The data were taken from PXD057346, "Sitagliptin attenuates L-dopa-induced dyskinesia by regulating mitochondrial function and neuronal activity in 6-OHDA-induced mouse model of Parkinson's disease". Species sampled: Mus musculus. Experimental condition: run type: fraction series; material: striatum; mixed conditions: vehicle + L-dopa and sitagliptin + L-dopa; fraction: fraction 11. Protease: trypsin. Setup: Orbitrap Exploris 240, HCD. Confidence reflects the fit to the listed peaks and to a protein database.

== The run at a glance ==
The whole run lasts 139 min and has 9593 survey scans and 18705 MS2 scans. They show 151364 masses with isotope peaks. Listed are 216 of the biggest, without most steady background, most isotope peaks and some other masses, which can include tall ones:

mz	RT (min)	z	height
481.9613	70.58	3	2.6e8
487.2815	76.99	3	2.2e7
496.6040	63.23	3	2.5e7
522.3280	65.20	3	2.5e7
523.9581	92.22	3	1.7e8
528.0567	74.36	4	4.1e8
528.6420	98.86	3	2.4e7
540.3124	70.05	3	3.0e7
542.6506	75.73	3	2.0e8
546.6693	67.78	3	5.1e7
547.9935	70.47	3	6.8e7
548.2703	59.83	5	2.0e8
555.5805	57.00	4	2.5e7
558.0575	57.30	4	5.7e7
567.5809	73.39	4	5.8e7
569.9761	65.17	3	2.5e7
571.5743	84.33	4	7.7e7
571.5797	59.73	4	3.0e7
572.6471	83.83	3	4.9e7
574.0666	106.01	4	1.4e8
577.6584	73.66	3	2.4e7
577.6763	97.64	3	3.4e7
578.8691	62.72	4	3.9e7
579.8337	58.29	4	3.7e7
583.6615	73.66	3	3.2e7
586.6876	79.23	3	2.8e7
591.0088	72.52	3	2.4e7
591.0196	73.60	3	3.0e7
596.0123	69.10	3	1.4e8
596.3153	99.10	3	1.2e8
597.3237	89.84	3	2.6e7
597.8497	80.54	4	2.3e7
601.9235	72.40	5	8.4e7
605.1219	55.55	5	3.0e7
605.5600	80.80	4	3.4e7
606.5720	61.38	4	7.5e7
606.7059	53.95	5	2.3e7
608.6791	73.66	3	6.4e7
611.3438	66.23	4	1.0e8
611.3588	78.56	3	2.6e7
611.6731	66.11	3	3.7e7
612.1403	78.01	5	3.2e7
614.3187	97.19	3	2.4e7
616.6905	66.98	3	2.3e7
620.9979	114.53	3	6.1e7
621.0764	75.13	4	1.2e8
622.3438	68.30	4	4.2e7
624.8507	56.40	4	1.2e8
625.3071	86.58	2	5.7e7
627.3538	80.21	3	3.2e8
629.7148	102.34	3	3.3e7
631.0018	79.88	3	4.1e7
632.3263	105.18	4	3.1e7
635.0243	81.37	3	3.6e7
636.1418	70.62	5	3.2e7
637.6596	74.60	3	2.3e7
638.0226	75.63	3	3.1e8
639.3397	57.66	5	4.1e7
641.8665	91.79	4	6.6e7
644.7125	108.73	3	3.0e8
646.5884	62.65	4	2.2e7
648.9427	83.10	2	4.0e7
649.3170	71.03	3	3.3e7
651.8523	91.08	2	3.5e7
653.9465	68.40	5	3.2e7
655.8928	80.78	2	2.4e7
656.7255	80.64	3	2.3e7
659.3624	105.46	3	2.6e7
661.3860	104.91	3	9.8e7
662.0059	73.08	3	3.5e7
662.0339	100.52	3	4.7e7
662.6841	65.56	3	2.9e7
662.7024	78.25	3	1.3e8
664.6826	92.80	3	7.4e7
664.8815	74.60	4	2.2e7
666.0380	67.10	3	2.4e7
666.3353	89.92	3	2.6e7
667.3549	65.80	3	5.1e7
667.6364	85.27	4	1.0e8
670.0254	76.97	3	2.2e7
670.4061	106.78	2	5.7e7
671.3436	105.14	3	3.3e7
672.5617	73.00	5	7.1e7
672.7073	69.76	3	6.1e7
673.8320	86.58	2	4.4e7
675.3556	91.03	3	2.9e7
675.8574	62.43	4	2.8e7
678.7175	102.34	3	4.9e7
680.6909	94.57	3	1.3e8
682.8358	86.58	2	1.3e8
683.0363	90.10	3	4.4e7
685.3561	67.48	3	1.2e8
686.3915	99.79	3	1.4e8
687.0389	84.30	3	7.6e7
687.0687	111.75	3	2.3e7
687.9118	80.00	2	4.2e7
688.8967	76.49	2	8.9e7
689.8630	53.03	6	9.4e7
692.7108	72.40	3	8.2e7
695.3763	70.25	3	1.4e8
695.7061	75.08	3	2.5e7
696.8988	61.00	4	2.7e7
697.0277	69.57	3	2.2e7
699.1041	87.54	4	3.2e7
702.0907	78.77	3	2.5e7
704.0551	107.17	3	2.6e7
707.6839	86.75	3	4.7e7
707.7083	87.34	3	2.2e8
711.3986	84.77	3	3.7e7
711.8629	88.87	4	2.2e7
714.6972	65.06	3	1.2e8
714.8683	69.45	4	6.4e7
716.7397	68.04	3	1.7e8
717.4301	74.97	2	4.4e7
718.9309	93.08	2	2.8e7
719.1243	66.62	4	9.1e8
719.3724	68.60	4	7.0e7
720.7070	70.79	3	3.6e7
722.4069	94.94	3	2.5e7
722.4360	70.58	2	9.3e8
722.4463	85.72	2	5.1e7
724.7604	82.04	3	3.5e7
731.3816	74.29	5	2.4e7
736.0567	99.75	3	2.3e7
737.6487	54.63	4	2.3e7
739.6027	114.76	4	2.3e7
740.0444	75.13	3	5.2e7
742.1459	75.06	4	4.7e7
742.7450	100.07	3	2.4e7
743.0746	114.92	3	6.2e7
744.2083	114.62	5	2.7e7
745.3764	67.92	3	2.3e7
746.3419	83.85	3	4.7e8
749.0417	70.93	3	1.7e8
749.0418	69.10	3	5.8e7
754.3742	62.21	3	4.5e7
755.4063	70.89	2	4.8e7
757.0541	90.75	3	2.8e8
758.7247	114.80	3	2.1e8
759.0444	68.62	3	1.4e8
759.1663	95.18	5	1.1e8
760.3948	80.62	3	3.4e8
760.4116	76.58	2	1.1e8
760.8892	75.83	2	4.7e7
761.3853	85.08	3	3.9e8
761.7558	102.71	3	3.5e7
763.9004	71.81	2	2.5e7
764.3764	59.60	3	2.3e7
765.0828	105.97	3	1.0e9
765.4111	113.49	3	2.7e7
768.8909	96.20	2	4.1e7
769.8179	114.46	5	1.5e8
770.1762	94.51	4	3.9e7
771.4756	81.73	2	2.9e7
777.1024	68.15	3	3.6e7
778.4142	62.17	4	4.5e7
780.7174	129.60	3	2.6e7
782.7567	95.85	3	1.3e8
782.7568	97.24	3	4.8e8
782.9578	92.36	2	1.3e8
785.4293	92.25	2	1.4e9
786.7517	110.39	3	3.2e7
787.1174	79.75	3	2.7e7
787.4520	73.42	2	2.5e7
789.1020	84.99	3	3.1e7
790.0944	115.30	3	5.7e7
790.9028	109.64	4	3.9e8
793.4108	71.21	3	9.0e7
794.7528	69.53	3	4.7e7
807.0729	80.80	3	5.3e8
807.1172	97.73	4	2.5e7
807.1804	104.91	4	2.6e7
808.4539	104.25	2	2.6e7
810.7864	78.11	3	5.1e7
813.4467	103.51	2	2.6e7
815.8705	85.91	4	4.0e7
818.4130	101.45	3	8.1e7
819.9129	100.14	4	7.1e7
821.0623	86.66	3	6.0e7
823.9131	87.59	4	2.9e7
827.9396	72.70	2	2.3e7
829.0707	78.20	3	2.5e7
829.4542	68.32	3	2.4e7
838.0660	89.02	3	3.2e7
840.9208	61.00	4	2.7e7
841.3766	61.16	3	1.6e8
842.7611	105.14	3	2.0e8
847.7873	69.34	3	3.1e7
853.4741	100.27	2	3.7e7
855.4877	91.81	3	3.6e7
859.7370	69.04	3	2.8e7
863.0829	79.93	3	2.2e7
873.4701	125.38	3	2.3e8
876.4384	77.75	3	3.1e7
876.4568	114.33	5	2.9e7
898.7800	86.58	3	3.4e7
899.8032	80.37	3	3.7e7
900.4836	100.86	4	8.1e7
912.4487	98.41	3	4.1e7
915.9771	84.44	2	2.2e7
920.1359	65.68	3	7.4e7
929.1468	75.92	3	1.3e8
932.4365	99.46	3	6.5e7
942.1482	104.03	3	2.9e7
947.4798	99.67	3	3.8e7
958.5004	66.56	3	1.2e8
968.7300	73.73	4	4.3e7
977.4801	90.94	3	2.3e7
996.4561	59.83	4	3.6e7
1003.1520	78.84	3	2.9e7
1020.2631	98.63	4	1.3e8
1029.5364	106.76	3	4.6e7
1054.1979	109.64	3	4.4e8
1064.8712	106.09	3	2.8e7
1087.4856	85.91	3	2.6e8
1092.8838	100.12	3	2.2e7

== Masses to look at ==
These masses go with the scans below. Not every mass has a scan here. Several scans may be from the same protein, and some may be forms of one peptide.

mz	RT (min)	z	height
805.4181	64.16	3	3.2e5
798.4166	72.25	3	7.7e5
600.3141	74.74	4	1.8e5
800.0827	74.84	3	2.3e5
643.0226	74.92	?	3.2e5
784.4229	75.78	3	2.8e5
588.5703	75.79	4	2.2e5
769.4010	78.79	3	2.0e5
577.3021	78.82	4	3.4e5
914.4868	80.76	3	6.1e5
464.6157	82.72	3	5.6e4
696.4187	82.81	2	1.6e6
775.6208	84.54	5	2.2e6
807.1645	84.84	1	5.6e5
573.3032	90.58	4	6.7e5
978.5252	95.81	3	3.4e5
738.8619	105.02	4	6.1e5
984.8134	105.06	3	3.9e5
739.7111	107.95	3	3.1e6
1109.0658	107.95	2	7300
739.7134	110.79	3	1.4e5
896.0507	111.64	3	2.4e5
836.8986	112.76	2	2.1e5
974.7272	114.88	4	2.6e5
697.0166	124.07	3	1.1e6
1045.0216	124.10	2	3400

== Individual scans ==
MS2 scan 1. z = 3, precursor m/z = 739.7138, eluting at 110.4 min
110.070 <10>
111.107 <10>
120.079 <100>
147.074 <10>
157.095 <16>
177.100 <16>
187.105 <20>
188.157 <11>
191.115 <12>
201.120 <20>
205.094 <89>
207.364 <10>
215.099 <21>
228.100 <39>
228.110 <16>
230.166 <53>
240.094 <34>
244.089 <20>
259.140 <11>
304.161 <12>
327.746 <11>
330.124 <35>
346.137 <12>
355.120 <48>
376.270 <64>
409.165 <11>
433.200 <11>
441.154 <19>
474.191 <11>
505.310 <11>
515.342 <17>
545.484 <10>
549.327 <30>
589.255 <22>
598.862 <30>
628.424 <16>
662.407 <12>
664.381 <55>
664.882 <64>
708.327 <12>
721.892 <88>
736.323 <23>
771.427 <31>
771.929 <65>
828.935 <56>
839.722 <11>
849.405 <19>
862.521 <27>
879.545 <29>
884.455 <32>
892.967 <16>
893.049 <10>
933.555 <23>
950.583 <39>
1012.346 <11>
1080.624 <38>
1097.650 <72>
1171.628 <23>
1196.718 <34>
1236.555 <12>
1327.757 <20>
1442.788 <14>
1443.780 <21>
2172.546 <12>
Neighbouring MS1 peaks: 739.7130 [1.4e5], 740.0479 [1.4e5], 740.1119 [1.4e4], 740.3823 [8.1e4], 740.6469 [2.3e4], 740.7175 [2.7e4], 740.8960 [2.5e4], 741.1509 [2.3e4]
Best match: FGVEQDVDMVFASFIRK[TMT6plex] 99%
Ions assigned: immonium F at 120.079; internal GV at 157.095; a2+ at 177.100; internal DV-CO at 187.105; b2+ at 205.094; internal DV at 215.099; tag ion at 230.166; internal QD at 244.089; b3+ at 304.161; internal DVD at 330.124; internal VDM at 346.137; y1+ at 376.270; b4+ at 433.200; y2-NH3+ at 515.342; y7++ at 549.327; y8++ at 598.862; y3-NH3+ at 628.424; y9++ at 664.381; y9++ isotope at 664.882; y10++ at 721.892; y11++ at 771.427; y12++ at 828.935; y5-NH3+ at 862.521; y5+ at 879.545; y13-NH3++ at 884.455; y13++ at 892.967; y6-NH3+ at 933.555; y6+ at 950.583; y7-NH3+ at 1080.624; y7+ at 1097.650; y8+ at 1196.718; y9+ at 1327.757; y10+ at 1442.788; y10+ isotope at 1443.780

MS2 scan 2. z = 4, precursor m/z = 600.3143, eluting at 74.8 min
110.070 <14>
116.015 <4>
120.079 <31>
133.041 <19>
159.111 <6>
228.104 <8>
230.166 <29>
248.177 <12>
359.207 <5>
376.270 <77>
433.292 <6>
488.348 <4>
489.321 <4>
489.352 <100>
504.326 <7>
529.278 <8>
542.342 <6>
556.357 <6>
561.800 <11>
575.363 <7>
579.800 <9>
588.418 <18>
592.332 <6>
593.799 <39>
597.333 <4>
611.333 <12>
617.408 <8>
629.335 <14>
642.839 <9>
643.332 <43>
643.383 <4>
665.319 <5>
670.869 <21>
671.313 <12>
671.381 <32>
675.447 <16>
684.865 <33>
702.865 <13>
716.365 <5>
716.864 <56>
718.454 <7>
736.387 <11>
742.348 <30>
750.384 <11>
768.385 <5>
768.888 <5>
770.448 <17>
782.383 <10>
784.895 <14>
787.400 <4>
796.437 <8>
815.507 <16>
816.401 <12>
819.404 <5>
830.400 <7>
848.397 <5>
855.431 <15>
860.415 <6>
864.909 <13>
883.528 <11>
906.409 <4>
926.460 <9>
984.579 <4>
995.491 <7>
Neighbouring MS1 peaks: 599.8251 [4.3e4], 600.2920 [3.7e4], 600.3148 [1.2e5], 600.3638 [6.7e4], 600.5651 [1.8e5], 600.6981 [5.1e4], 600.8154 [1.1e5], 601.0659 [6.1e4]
Best match: [TMT6plex]-ELNARPM[Oxidation]EVFMC[Carbamidomethyl]SVLK[TMT6plex] 99%
Ions assigned: immonium F at 120.079; immonium C(cam) at 133.041; tag ion at 230.166; b1+ at 359.207; y1+ at 376.270; y2+ at 489.352; b7++ at 529.278; y3+ at 588.418; b8++ at 593.799; b9++ at 643.332; y4+ at 675.447; b10++ at 716.864; b11++ at 782.383; b5-NH3+ at 796.437

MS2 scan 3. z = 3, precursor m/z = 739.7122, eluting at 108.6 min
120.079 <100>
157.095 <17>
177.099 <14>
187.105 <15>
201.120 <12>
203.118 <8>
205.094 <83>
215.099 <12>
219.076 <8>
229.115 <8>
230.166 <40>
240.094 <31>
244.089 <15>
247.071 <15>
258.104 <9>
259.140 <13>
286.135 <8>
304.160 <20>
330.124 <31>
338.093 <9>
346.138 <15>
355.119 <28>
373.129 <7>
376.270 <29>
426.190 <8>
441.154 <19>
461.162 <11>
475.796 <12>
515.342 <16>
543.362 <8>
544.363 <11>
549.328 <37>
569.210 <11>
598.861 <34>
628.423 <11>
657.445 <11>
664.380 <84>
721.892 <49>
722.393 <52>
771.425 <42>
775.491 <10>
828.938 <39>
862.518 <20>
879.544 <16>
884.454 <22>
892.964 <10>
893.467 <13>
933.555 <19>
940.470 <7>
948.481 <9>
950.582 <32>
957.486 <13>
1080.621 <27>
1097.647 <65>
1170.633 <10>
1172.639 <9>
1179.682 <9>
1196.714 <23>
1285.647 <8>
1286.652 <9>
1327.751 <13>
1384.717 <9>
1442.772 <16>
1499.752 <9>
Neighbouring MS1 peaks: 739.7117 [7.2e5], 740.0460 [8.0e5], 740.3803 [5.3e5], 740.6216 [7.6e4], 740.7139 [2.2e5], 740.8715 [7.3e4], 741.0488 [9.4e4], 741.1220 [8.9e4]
The same precursor as scan 1, but 2 min earlier. Recurring here: that scan's y8++, y9+, y9++, y10+, y10++, y11++, y12++ and y13++.
Best match: FGVEQDVDMVFASFIRK[TMT6plex] 99%
Ions assigned: immonium F at 120.079; internal GV at 157.095; a2+ at 177.099; internal DV-CO at 187.105; internal VE-CO at 201.120; b2+ at 205.094; internal DV at 215.099; internal DM-CO at 219.076; internal VE at 229.115; tag ion at 230.166; internal EQ-H2O at 240.094; internal QD at 244.089; internal DM at 247.071; internal EQ at 258.104; internal GVE at 286.135; b3+ at 304.160; internal DVD at 330.124; internal VDM at 346.138; internal EQD-H2O at 355.119; internal EQD at 373.129; y1+ at 376.270; internal DVDM at 461.162; y6++ at 475.796; y2-NH3+ at 515.342; y7++ at 549.328; y8++ at 598.861; y3-NH3+ at 628.423; y9++ at 664.380; y10++ at 721.892; y10++ isotope at 722.393; y11++ at 771.425; y4-NH3+ at 775.491; y12++ at 828.938; y5-NH3+ at 862.518; y5+ at 879.544; y13-NH3++ at 884.454; y13++ at 892.964; y13++ isotope at 893.467; y6-NH3+ at 933.555; y14-H2O++ at 948.481; y6+ at 950.582; y14++ at 957.486; y7-NH3+ at 1080.621; y7+ at 1097.647; y8-NH3+ at 1179.682; y8+ at 1196.714; y9+ at 1327.751; y10+ at 1442.772

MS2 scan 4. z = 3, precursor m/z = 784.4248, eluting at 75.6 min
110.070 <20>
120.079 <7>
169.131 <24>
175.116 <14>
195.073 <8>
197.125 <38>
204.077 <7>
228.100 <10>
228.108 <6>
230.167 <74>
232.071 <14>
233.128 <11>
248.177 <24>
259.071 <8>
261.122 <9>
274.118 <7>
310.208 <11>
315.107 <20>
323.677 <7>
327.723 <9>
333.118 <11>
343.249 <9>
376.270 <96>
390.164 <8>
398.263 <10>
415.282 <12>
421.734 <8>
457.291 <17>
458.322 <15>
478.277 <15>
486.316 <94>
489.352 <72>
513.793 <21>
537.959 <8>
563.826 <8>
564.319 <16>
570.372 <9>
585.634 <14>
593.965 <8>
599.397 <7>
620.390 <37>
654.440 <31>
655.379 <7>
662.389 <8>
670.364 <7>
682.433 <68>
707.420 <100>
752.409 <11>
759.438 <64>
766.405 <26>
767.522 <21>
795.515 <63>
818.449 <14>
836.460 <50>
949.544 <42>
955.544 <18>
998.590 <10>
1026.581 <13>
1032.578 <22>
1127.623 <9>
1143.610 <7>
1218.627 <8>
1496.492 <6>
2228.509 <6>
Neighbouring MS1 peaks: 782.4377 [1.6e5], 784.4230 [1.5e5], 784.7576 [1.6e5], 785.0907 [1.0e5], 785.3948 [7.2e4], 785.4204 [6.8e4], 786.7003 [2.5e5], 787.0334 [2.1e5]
Best match: AGK[TMT6plex]PVIC[Carbamidomethyl]ATQM[Oxidation]LESMIK[TMT6plex] 99%
Ions assigned: internal PV-CO at 169.131; internal PV at 197.125; internal C[Carbamidomethyl]A-CO at 204.077; tag ion at 230.167; internal C[Carbamidomethyl]A at 232.071; internal M[Oxidation]L-CO at 233.128; internal M[Oxidation]L at 261.122; internal IC[Carbamidomethyl] at 274.118; internal PVI at 310.208; internal C[Carbamidomethyl]AT-H2O at 315.107; internal C[Carbamidomethyl]AT at 333.118; y1+ at 376.270; internal M[Oxidation]LE at 390.164; b6++ at 398.263; internal GK[TMT6plex] at 415.282; a3+ at 458.322; b7++ at 478.277; b3+ at 486.316; y2+ at 489.352; b8++ at 513.793; b9++ at 564.319; y3+ at 620.390; a5+ at 654.440; b5+ at 682.433; y4+ at 707.420; a6+ at 767.522; b6+ at 795.515; y5-H2O+ at 818.449; y5+ at 836.460; y6+ at 949.544; b7+ at 955.544; a8+ at 998.590; b8+ at 1026.581; y7-CH4SO+ at 1032.578; b9+ at 1127.623

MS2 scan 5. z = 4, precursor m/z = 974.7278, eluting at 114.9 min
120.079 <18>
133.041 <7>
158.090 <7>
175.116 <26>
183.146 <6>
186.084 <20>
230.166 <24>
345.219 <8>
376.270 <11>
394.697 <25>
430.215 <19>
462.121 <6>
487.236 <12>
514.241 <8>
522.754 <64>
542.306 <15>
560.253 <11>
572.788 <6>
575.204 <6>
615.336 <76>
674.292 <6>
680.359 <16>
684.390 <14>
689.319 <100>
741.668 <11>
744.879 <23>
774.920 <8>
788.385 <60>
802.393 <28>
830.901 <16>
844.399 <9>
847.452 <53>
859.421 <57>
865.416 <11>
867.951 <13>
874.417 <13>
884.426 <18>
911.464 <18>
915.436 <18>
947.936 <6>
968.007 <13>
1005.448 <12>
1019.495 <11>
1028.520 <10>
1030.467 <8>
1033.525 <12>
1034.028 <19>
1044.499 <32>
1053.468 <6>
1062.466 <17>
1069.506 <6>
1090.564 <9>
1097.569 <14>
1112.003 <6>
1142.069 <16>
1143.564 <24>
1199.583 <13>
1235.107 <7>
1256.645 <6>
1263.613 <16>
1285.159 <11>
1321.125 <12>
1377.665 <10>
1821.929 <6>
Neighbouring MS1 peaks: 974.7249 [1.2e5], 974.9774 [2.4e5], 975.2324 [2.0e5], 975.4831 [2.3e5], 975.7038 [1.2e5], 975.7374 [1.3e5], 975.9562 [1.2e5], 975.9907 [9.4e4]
Best match: [TMT6plex]-AEGSDVANAVLDGADCIMLSGETAK[TMT6plex]GDYPLEAVR 90%
Ions assigned: y1-NH3+ at 158.090; y1+ at 175.116; tag ion at 230.166; y3+ at 345.219; y10-NH3++ at 680.359; y6+ at 684.390; b5+ at 689.319; y12++ at 774.920; b6+ at 788.385; y7+ at 847.452; b7+ at 859.421; y14++ at 867.951; y15++ at 911.464; y16++ at 968.007; y9+ at 1019.495; y17++ at 1033.525; y17++ isotope at 1034.028; b9+ at 1044.499; b10+ at 1143.564; b11+ at 1256.645; y15+ at 1821.929

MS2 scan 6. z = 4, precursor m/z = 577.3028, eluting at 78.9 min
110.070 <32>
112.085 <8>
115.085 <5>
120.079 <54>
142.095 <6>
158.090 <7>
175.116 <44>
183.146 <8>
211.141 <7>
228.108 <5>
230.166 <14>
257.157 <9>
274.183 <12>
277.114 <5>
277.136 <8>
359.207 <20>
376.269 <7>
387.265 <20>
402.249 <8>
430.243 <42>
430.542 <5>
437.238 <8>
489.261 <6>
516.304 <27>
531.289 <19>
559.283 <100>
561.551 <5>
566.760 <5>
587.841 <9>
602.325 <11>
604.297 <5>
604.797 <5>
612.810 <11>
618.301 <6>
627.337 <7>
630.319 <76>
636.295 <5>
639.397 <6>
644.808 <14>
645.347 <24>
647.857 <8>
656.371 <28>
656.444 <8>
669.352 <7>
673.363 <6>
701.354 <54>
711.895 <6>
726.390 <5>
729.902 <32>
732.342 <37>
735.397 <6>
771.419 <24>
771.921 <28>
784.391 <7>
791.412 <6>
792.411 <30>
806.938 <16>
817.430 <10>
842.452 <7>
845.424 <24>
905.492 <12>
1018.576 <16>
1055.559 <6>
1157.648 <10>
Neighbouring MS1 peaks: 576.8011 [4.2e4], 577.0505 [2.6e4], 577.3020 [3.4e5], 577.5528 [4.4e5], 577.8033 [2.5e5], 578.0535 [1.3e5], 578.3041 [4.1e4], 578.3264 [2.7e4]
Best match: [TMT6plex]-EAEAAM[Oxidation]FHRLLFEELVR 99%
Ions assigned: immonium H at 110.070; immonium R-NH3 at 112.085; immonium F at 120.079; y1-NH3+ at 158.090; y1+ at 175.116; tag ion at 230.166; y2-NH3+ at 257.157; y2+ at 274.183; internal FE at 277.114; b1+ at 359.207; y3+ at 387.265; a2+ at 402.249; b2+ at 430.243; y4+ at 516.304; a3+ at 531.289; b3+ at 559.283; b8++ at 566.760; y9++ at 587.841; a4+ at 602.325; y5-H2O+ at 627.337; b4+ at 630.319; b9-NH3++ at 636.295; b9++ at 644.808; y5+ at 645.347; y10-NH3++ at 647.857; y10++ at 656.371; a5+ at 673.363; b5+ at 701.354; y11++ at 729.902; b6-CH4SO+ at 784.391; y6+ at 792.411; y7+ at 905.492; y8+ at 1018.576; y9-NH3+ at 1157.648

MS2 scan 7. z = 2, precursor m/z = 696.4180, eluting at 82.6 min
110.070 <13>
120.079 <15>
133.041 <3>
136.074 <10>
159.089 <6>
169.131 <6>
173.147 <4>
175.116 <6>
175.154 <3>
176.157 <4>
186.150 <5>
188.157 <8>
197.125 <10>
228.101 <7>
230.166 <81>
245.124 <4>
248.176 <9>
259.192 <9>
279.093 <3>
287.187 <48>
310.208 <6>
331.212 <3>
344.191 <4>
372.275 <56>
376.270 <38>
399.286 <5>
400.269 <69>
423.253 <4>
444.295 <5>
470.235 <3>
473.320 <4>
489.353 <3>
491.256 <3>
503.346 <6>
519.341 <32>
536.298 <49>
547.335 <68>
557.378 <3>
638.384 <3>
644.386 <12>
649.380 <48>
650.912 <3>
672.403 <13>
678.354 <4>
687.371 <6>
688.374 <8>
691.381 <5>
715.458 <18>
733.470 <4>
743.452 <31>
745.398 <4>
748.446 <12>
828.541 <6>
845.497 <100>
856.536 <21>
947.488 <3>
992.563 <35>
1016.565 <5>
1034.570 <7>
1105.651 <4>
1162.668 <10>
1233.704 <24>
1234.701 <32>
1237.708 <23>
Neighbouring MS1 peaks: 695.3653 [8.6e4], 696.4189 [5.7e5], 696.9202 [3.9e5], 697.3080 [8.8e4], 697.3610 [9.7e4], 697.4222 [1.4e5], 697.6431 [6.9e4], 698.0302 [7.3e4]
Best match: [TMT6plex]-GIFPVLC[Carbamidomethyl]K[TMT6plex] 99%
Ions assigned: immonium F at 120.079; immonium C(cam) at 133.041; internal PV-CO at 169.131; internal PV at 197.125; tag ion at 230.166; internal FP at 245.124; a1+ at 259.192; b1+ at 287.187; internal PVL at 310.208; internal FPV at 344.191; a2+ at 372.275; y1+ at 376.270; b2+ at 400.269; y5++ at 423.253; internal PVLC[Carbamidomethyl] at 470.235; a3+ at 519.341; y2+ at 536.298; b3+ at 547.335; b4+ at 644.386; y3+ at 649.380; a5+ at 715.458; b5+ at 743.452; y4+ at 748.446; a6+ at 828.541; y5+ at 845.497; b6+ at 856.536; y6+ at 992.563; b7+ at 1016.565; y7+ at 1105.651

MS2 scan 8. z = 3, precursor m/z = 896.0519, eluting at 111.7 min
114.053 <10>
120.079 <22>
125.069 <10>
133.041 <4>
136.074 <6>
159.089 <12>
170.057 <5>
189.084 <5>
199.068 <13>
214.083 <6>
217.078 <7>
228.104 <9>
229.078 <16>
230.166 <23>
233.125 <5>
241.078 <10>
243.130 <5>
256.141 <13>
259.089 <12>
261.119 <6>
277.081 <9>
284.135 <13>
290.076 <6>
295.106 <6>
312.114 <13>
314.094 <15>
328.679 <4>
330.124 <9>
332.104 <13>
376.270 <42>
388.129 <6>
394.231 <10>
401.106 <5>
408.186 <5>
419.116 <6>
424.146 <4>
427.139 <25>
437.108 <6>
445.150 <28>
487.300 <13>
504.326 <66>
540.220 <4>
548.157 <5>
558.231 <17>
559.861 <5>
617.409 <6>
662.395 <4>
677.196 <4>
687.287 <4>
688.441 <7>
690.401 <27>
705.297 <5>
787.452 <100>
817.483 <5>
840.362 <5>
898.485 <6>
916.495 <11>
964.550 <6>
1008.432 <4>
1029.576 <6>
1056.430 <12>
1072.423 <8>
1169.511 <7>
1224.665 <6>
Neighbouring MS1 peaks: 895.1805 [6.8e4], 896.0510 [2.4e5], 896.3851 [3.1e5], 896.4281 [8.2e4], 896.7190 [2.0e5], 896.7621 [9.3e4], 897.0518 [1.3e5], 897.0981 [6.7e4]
Best match: [Acetyl]-ADTDLFM[Oxidation]EC[Carbamidomethyl]EEEELEPWQK[TMT6plex] 99%
Ions assigned: b1+ at 114.053; immonium F at 120.079; immonium C(cam) at 133.041; immonium W at 159.089; internal DT-CO at 189.084; internal DT-H2O at 199.068; internal DT at 217.078; b2+ at 229.078; tag ion at 230.166; internal EE-H2O at 241.078; internal EL at 243.130; internal PW-CO at 256.141; internal EE at 259.089; internal M[Oxidation]E at 277.081; internal PW at 284.135; internal EC[Carbamidomethyl] at 290.076; internal FM[Oxidation] at 295.106; b3-H2O+ at 312.114; internal DTD-H2O at 314.094; b3+ at 330.124; internal DTD at 332.104; y1+ at 376.270; internal EEE at 388.129; y4++ at 394.231; internal EC[Carbamidomethyl]E-H2O at 401.106; internal LFM[Oxidation] at 408.186; internal EC[Carbamidomethyl]E at 419.116; internal FM[Oxidation]E at 424.146; b4-H2O+ at 427.139; internal M[Oxidation]EC[Carbamidomethyl] at 437.108; b4+ at 445.150; y2-NH3+ at 487.300; y2+ at 504.326; b5-H2O+ at 540.220; internal EC[Carbamidomethyl]EE at 548.157; b5+ at 558.231; b6-H2O+ at 687.287; y3+ at 690.401; b6+ at 705.297; y4+ at 787.452; y5-H2O+ at 898.485; y5+ at 916.495; y6+ at 1029.576

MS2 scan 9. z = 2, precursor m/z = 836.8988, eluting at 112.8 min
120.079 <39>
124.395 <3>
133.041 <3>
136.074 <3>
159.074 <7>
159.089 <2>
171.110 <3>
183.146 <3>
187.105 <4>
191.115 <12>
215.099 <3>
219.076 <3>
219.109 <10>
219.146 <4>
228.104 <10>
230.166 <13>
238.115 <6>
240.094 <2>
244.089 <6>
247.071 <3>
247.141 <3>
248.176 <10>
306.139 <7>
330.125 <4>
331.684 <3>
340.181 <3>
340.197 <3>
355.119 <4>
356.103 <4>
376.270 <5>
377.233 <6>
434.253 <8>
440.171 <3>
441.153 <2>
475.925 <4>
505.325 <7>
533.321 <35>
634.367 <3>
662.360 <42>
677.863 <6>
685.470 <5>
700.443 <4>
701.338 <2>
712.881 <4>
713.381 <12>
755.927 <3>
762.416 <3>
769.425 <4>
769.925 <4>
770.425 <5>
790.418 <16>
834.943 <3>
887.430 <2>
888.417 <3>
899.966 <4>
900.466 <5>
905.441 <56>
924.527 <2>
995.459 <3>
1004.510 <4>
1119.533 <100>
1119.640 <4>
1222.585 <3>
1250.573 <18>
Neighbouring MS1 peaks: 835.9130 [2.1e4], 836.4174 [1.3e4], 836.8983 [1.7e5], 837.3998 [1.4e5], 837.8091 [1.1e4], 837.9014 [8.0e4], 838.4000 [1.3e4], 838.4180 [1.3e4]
Best match: [TMT6plex]-FGVEQDVDMVFAS 99%
Ions assigned: immonium F at 120.079; y2-H2O+ at 159.074; internal DV-CO at 187.105; internal FA-CO at 191.115; internal DV at 215.099; internal DM-CO at 219.076; internal FA at 219.109; internal VF-CO at 219.146; tag ion at 230.166; internal QD at 244.089; internal DM at 247.071; internal VF at 247.141; y3-H2O+ at 306.139; internal DVD at 330.125; b1+ at 377.233; b2+ at 434.253; a3+ at 505.325; b3+ at 533.321; a4+ at 634.367; b4+ at 662.360; b5+ at 790.418; b6-H2O+ at 887.430; b6-NH3+ at 888.417; b6+ at 905.441; b7+ at 1004.510; b8+ at 1119.533; a9+ at 1222.585; b9+ at 1250.573

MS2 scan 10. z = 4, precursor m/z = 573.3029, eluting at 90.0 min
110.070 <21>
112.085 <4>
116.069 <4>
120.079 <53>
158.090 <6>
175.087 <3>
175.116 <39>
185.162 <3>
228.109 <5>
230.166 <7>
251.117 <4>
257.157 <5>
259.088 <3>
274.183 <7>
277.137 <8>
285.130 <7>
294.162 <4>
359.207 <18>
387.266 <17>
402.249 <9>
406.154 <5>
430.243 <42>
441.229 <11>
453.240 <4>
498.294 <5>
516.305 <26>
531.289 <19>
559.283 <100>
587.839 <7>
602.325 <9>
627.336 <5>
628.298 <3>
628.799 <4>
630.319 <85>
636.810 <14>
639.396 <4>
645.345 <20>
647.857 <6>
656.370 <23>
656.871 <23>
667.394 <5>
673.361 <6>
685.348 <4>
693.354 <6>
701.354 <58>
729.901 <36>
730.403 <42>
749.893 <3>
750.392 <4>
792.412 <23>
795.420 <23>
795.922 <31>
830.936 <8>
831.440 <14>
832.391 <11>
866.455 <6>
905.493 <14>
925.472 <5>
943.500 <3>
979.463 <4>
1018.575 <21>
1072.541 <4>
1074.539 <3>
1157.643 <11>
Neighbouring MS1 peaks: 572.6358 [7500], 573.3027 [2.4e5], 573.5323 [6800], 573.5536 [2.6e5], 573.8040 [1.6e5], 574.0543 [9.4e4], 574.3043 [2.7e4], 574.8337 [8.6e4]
Against scan 6, the neutral mass is about 16.00 Da lighter. Recurring here: that scan's y4+, y5+, y6+, y7+, y8+, y9++, y10++ and y11++. Shifted by that mass, divided by the ion's charge: scan 6's b9++ to 636.810.
Best match: [TMT6plex]-EAEAAMFHRLLFEELVR 99%
Ions assigned: immonium H at 110.070; immonium R-NH3 at 112.085; immonium F at 120.079; y1-NH3+ at 158.090; y1+ at 175.116; tag ion at 230.166; y2-NH3+ at 257.157; internal EE at 259.088; y2+ at 274.183; internal FH at 285.130; internal HR at 294.162; b1+ at 359.207; y3+ at 387.266; a2+ at 402.249; internal FEE at 406.154; b2+ at 430.243; internal FHR at 441.229; y4-H2O+ at 498.294; y4+ at 516.305; a3+ at 531.289; b3+ at 559.283; y9++ at 587.839; a4+ at 602.325; y5-H2O+ at 627.336; b9-NH3++ at 628.298; b9-NH3++ isotope at 628.799; b4+ at 630.319; b9++ at 636.810; y5+ at 645.345; y10-NH3++ at 647.857; y10++ at 656.370; y10++ isotope at 656.871; a5+ at 673.361; b10++ at 693.354; b5+ at 701.354; y11++ at 729.901; y11++ isotope at 730.403; b11++ at 749.893; b11++ isotope at 750.392; y6+ at 792.412; y12++ at 795.420; y12++ isotope at 795.922; y13++ at 830.936; y13++ isotope at 831.440; b6+ at 832.391; y14++ at 866.455; y7+ at 905.493; b7+ at 979.463; y8+ at 1018.575; y9-NH3+ at 1157.643

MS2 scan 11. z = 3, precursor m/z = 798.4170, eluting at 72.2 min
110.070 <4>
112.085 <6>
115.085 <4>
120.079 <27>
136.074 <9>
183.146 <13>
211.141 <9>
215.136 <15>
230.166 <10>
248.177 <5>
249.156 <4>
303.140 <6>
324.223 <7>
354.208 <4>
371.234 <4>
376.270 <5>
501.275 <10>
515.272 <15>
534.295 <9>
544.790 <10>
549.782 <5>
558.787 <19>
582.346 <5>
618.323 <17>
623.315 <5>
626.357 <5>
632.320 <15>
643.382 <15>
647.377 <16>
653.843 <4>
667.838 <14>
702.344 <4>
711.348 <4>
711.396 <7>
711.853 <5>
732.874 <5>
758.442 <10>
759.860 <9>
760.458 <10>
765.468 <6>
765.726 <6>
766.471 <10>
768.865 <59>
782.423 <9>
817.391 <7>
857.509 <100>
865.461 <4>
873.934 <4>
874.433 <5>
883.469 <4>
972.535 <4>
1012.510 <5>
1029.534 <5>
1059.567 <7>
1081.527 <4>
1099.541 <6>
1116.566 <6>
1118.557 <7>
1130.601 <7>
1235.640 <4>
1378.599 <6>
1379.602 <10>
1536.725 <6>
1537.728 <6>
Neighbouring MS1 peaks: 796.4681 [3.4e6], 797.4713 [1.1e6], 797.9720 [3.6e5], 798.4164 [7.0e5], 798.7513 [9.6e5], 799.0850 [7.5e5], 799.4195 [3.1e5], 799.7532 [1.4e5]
Best match: [TMT6plex]-NVREATESFASDPILYRPV 99%
Ions assigned: immonium R-NH3 at 112.085; immonium F at 120.079; immonium Y at 136.074; internal PI-CO at 183.146; internal PI at 211.141; y2+ at 215.136; tag ion at 230.166; internal PIL at 324.223; y3-NH3+ at 354.208; y3+ at 371.234; b7++ at 515.272; y4+ at 534.295; b8-H2O++ at 549.782; b8++ at 558.787; b3-NH3+ at 582.346; b9-H2O++ at 623.315; b9++ at 632.320; internal PILYR at 643.382; y5+ at 647.377; b10++ at 667.838; b11-H2O++ at 702.344; b11++ at 711.348; b11++ isotope at 711.853; b12-H2O++ at 759.860; y6+ at 760.458; b12++ at 768.865; b5-NH3+ at 782.423; b13++ at 817.391; y7+ at 857.509; b14++ at 873.934; b14++ isotope at 874.433; b6-NH3+ at 883.469; y8+ at 972.535; b7-NH3+ at 1012.510; b7+ at 1029.534; y9+ at 1059.567; b8-NH3+ at 1099.541; b8+ at 1116.566; y10+ at 1130.601; b12+ at 1536.725; b12+ isotope at 1537.728

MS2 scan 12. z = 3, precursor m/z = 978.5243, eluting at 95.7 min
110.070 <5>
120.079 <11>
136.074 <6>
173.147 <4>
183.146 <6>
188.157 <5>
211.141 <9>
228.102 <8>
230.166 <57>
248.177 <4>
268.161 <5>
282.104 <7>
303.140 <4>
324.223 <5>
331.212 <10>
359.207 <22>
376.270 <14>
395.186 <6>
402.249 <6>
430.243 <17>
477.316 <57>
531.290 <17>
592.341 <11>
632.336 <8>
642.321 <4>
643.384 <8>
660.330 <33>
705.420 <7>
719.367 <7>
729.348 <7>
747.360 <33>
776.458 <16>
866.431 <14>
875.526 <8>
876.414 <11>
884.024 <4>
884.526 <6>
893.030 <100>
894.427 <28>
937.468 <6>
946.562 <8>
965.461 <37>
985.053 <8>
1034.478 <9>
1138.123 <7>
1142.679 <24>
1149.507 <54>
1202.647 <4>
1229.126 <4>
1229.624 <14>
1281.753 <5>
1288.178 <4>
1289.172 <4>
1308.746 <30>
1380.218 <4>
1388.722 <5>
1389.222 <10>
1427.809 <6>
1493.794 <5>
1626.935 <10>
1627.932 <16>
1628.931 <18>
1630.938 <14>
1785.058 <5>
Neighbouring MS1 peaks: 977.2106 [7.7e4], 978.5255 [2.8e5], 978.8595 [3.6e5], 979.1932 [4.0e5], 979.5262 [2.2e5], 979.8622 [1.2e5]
Best match: [TMT6plex]-EATESFAS[Dehydrated]DPILYRPVAVALDTK[TMT6plex] 65%; else [TMT6plex]-EATESFASD[Dehydrated]PILYRPVAVALDTK[TMT6plex] 25%
Ions assigned for the first candidate: immonium F at 120.079; immonium Y at 136.074; internal PI-CO at 183.146; internal PI at 211.141; tag ion at 230.166; internal PVA at 268.161; internal S[Dehydrated]DP at 282.104; internal PIL at 324.223; a1+ at 331.212; b1+ at 359.207; y1+ at 376.270; internal S[Dehydrated]DPI at 395.186; a2+ at 402.249; b2+ at 430.243; y2+ at 477.316; b3+ at 531.290; y3+ at 592.341; a4+ at 632.336; b4-H2O+ at 642.321; internal PILYR at 643.384; b4+ at 660.330; y4+ at 705.420; a5+ at 719.367; b5-H2O+ at 729.348; b5+ at 747.360; y5+ at 776.458; a6+ at 866.431; y6+ at 875.526; b6-H2O+ at 876.414; y14-H2O++ at 884.024; y14-NH3++ at 884.526; y14++ at 893.030; b6+ at 894.427; a7+ at 937.468; y7+ at 946.562; b7+ at 965.461; y16++ at 985.053; b8+ at 1034.478; y9+ at 1142.679; b9+ at 1149.507; b21++ at 1229.126; y10-NH3+ at 1281.753; y22++ at 1288.178; y14+ at 1785.058

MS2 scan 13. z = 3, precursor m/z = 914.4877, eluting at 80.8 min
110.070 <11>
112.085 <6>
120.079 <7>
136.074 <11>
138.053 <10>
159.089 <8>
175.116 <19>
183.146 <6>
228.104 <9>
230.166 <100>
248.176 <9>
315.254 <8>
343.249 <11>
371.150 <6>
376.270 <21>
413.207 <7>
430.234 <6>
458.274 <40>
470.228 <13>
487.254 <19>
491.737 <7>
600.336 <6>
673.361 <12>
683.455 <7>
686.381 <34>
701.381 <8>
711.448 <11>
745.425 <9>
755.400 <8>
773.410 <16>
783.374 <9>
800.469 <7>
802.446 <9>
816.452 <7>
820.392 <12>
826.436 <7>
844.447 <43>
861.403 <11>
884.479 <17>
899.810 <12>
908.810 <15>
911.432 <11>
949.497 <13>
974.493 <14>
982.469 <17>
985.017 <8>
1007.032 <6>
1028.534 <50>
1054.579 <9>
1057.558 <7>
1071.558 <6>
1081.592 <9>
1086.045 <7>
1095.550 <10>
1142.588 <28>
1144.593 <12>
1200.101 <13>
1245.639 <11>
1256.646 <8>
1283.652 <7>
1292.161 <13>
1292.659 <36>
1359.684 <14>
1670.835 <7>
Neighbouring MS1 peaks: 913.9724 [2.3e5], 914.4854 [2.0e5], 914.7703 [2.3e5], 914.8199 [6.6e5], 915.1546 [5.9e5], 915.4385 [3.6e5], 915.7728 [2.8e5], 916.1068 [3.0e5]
Best match: [TMT6plex]-LDIDSAPITARNTGIIC[Carbamidomethyl]TIGPASR 99%
Ions assigned: immonium R-NH3 at 112.085; y1+ at 175.116; tag ion at 230.166; a1+ at 315.254; b1+ at 343.249; internal DSAP at 371.150; y4-NH3+ at 413.207; y4+ at 430.234; b2+ at 458.274; y5-NH3+ at 470.228; y5+ at 487.254; y6+ at 600.336; b4+ at 686.381; y7+ at 701.381; b5-H2O+ at 755.400; b5+ at 773.410; a6+ at 816.452; b6-H2O+ at 826.436; b6+ at 844.447; y8+ at 861.403; b15++ at 884.479; precursor-NH3+++ at 908.810; y18++ at 949.497; y9+ at 974.493; y19++ at 985.017; y20++ at 1028.534; b8+ at 1054.579; b18++ at 1071.558; y21++ at 1086.045; y22++ at 1142.588; y11+ at 1144.593; y23++ at 1200.101; y12+ at 1245.639; y13+ at 1359.684; y16-NH3+ at 1670.835

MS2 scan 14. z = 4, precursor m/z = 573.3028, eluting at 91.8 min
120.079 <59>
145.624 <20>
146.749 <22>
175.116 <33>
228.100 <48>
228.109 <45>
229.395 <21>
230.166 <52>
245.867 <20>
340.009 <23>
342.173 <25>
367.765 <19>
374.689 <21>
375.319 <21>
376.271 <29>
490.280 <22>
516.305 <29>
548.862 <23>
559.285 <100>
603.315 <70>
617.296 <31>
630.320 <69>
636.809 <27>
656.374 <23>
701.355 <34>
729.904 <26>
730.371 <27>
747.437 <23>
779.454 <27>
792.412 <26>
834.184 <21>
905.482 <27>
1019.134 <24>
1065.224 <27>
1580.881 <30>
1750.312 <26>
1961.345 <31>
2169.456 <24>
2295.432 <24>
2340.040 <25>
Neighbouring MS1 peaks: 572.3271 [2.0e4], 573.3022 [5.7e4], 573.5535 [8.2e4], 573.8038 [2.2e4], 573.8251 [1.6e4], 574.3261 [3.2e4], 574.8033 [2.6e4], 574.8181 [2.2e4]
The same precursor as scan 10, but 2 min later. The peaks in common include that scan's b4+, b5+, b9++, y1+, y4+, y6+, y10++ and y11++.
Best match: [TMT6plex]-EAEAAMFHRLLFEELVR 99%
Ions assigned: immonium F at 120.079; y1+ at 175.116; tag ion at 230.166; y4+ at 516.305; b3+ at 559.285; b4+ at 630.320; b9++ at 636.809; y10++ at 656.374; b5+ at 701.355; y11++ at 729.904; y6+ at 792.412

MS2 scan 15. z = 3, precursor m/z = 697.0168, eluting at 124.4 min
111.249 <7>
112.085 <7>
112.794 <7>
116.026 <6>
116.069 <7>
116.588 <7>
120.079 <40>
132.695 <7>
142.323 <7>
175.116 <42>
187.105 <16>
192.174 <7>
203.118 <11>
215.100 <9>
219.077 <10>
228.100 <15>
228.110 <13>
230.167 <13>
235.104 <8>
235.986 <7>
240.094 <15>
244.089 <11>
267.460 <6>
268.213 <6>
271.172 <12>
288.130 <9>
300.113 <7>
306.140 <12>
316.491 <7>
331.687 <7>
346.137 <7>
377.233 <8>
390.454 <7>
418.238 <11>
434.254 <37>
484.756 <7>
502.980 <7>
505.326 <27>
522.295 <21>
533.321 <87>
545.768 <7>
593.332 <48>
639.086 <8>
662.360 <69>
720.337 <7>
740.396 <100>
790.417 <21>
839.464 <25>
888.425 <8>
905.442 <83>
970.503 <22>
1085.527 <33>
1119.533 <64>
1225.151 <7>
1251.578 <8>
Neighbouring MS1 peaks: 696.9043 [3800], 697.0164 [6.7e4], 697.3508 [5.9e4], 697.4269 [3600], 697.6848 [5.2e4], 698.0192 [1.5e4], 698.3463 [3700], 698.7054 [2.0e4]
Relative to scan 9, this peptide measures about 416.25 Da heavier. Shared peaks include that scan's b1+, b2+, b3+, b4+, b5+, b6+ and b8+.
Best match: [TMT6plex]-FGVEQDVDMVFASFIR 99%
Ions assigned: immonium R-NH3 at 112.085; immonium F at 120.079; y1+ at 175.116; internal DV-CO at 187.105; internal DV at 215.100; tag ion at 230.167; internal SF at 235.104; internal QD at 244.089; y2-NH3+ at 271.172; internal FAS-H2O at 288.130; internal FAS at 306.140; internal VDM at 346.137; b1+ at 377.233; y3-NH3+ at 418.238; b2+ at 434.254; a3+ at 505.326; y4+ at 522.295; b3+ at 533.321; y5+ at 593.332; b4+ at 662.360; y6+ at 740.396; b5+ at 790.417; y7+ at 839.464; b6+ at 905.442; y8+ at 970.503; y9+ at 1085.527; b8+ at 1119.533

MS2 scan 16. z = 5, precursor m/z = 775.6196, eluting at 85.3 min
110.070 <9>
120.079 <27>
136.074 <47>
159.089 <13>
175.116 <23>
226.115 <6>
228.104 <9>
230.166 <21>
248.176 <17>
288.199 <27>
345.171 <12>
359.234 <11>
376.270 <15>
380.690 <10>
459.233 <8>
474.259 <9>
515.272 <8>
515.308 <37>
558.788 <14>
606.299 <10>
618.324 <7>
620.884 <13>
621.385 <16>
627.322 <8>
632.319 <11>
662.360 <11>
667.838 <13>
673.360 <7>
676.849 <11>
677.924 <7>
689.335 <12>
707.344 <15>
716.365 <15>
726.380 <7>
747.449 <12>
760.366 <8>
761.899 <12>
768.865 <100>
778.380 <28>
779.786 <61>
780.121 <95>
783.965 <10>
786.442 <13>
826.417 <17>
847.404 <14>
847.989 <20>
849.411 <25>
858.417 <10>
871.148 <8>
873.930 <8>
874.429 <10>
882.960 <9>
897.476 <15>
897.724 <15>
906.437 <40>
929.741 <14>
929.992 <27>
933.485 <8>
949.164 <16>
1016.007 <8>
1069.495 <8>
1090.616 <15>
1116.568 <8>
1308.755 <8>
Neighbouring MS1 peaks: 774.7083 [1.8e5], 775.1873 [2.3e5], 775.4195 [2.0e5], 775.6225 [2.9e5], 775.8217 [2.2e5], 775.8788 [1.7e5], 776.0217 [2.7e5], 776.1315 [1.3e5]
Best match: [TMT6plex]-NVREATESFASDPILYRPVAVALDTK[TMT6plex]GPEIR via the M+1 peak 90%
Ions assigned: immonium F at 120.079; immonium Y at 136.074; y1+ at 175.116; tag ion at 230.166; y2+ at 288.199; b7++ at 515.272; y7++ at 515.308; b8++ at 558.788; b9++ at 632.319; b10++ at 667.838; b12++ at 768.865; y19+++ at 779.786; y19+++ isotope at 780.121; y14++ at 847.989; b14++ at 873.930; b14++ isotope at 874.429; b8+ at 1116.568

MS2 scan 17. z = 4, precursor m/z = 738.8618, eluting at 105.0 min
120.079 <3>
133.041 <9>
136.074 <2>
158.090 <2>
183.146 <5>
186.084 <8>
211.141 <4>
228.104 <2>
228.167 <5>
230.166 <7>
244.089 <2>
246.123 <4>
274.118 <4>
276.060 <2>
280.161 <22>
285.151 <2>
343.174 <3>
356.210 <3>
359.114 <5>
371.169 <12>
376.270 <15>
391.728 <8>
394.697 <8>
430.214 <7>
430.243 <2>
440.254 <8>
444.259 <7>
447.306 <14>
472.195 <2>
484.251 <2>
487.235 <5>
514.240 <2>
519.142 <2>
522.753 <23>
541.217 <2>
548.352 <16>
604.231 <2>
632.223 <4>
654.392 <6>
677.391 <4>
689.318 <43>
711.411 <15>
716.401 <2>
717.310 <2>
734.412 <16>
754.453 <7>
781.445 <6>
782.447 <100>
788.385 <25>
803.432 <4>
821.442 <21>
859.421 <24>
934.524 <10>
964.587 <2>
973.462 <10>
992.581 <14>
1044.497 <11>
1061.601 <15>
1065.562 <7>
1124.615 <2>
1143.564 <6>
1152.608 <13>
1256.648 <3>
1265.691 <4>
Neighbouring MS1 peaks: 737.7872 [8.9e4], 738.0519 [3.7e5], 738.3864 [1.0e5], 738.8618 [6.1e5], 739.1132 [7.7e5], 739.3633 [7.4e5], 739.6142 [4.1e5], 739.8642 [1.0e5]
Relative to scan 5, the neutral mass is about 943.46 Da lighter. Shared peaks include scan 5's b5+, b6+, b7+, b9+, b10+ and b11+.
Best match: [TMT6plex]-AEGSDVANAVLDGADC[Carbamidomethyl]IMLSGETAK[TMT6plex] 99%
Ions assigned: immonium C(cam) at 133.041; tag ion at 230.166; internal DGA at 244.089; internal VAN at 285.151; internal DGAD at 359.114; y1+ at 376.270; b2+ at 430.243; y2+ at 447.306; y3+ at 548.352; y4+ at 677.391; b5+ at 689.318; y5-H2O+ at 716.401; y5+ at 734.412; b6+ at 788.385; y6-H2O+ at 803.432; y6+ at 821.442; b7+ at 859.421; y7+ at 934.524; b8+ at 973.462; b9+ at 1044.497; y8+ at 1065.562; b10+ at 1143.564; b11+ at 1256.648

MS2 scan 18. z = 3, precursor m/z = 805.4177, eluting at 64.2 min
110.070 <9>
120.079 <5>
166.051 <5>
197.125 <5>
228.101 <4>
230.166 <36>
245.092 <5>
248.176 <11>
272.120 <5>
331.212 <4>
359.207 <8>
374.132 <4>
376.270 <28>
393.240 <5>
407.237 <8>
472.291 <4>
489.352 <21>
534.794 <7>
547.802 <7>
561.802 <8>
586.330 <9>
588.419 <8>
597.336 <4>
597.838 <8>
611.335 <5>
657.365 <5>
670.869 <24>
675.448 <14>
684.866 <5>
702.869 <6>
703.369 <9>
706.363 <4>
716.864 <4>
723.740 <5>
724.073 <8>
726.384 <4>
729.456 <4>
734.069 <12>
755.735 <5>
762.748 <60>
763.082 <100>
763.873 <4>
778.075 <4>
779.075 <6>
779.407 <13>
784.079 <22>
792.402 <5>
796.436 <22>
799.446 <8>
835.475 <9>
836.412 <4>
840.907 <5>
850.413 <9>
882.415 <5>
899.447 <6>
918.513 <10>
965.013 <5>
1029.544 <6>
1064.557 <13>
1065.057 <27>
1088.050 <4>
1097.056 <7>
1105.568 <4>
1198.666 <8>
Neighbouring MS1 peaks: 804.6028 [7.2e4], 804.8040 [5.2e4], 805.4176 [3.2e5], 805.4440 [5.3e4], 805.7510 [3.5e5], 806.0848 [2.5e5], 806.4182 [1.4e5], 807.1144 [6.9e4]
Against scan 2, the neutral mass is about 16.00 Da heavier. The peaks in common include that scan's b1+, b10++, y1+, y2+, y3+ and y4+.
Best match: [TMT6plex]-ELNARPM[Oxidation]EVFM[Oxidation]C[Carbamidomethyl]SVLK[TMT6plex] 99%
Ions assigned: immonium F at 120.079; tag ion at 230.166; a1+ at 331.212; b1+ at 359.207; internal PM[Oxidation]E at 374.132; y1+ at 376.270; b5++ at 407.237; b2+ at 472.291; y2+ at 489.352; b3+ at 586.330; y3+ at 588.419; b4+ at 657.365; y4+ at 675.448; b10++ at 716.864; precursor-CH4SO+++ at 784.079; b5-NH3+ at 796.436; y5+ at 835.475; y6-CH4SO+ at 918.513

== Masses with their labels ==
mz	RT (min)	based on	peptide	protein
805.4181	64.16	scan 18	[TMT6plex]-ELNARPM[Oxidation]EVFM[Oxidation]C[Carbamidomethyl]SVLK[TMT6plex]	Sar1a
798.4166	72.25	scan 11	[TMT6plex]-NVREATESFASDPILYRPV	Pkm
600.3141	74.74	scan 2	[TMT6plex]-ELNARPM[Oxidation]EVFMC[Carbamidomethyl]SVLK[TMT6plex]	Sar1a
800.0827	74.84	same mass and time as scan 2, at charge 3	[TMT6plex]-ELNARPM[Oxidation]EVFMC[Carbamidomethyl]SVLK[TMT6plex]	Sar1a
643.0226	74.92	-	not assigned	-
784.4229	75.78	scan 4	AGK[TMT6plex]PVIC[Carbamidomethyl]ATQM[Oxidation]LESMIK[TMT6plex]	Pkm
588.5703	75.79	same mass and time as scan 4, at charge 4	AGK[TMT6plex]PVIC[Carbamidomethyl]ATQM[Oxidation]LESMIK[TMT6plex]	Pkm
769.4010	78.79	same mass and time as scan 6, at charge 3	[TMT6plex]-EAEAAM[Oxidation]FHRLLFEELVR	a variant or close relative of Pkm
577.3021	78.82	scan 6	[TMT6plex]-EAEAAM[Oxidation]FHRLLFEELVR	a variant or close relative of Pkm
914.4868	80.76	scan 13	[TMT6plex]-LDIDSAPITARNTGIIC[Carbamidomethyl]TIGPASR	Pkm
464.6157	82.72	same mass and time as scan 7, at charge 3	[TMT6plex]-GIFPVLC[Carbamidomethyl]K[TMT6plex]	Pkm
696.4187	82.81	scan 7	[TMT6plex]-GIFPVLC[Carbamidomethyl]K[TMT6plex]	Pkm
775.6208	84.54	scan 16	[TMT6plex]-NVREATESFASDPILYRPVAVALDTK[TMT6plex]GPEIR via the M+1 peak	Pkm
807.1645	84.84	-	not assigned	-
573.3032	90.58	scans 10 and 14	[TMT6plex]-EAEAAMFHRLLFEELVR	a variant or close relative of Pkm
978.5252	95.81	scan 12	[TMT6plex]-EATESFAS[Dehydrated]DPILYRPVAVALDTK[TMT6plex] (site uncertain)	Pkm
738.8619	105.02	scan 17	[TMT6plex]-AEGSDVANAVLDGADC[Carbamidomethyl]IMLSGETAK[TMT6plex]	Pkm
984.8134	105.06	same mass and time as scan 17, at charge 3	[TMT6plex]-AEGSDVANAVLDGADC[Carbamidomethyl]IMLSGETAK[TMT6plex]	Pkm
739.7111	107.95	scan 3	FGVEQDVDMVFASFIRK[TMT6plex]	Pkm
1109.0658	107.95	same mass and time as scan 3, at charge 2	FGVEQDVDMVFASFIRK[TMT6plex]	Pkm
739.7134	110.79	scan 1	FGVEQDVDMVFASFIRK[TMT6plex]	Pkm
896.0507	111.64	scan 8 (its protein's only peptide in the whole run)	[Acetyl]-ADTDLFM[Oxidation]EC[Carbamidomethyl]EEEELEPWQK[TMT6plex]	Pogz (rests on one peptide)
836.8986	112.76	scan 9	[TMT6plex]-FGVEQDVDMVFAS	Pkm
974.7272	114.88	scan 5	[TMT6plex]-AEGSDVANAVLDGADCIMLSGETAK[TMT6plex]GDYPLEAVR	Pkm
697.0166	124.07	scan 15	[TMT6plex]-FGVEQDVDMVFASFIR	Pkm
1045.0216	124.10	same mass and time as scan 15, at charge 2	[TMT6plex]-FGVEQDVDMVFASFIR	Pkm

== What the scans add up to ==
- Scans 1, 3, 4, 5, 6, 7, 9, 10, 11, 12, 13, 14, 15, 16 and 17: 12 peptides of Pyruvate kinase PKM (Pkm, P52480) or of its close relatives.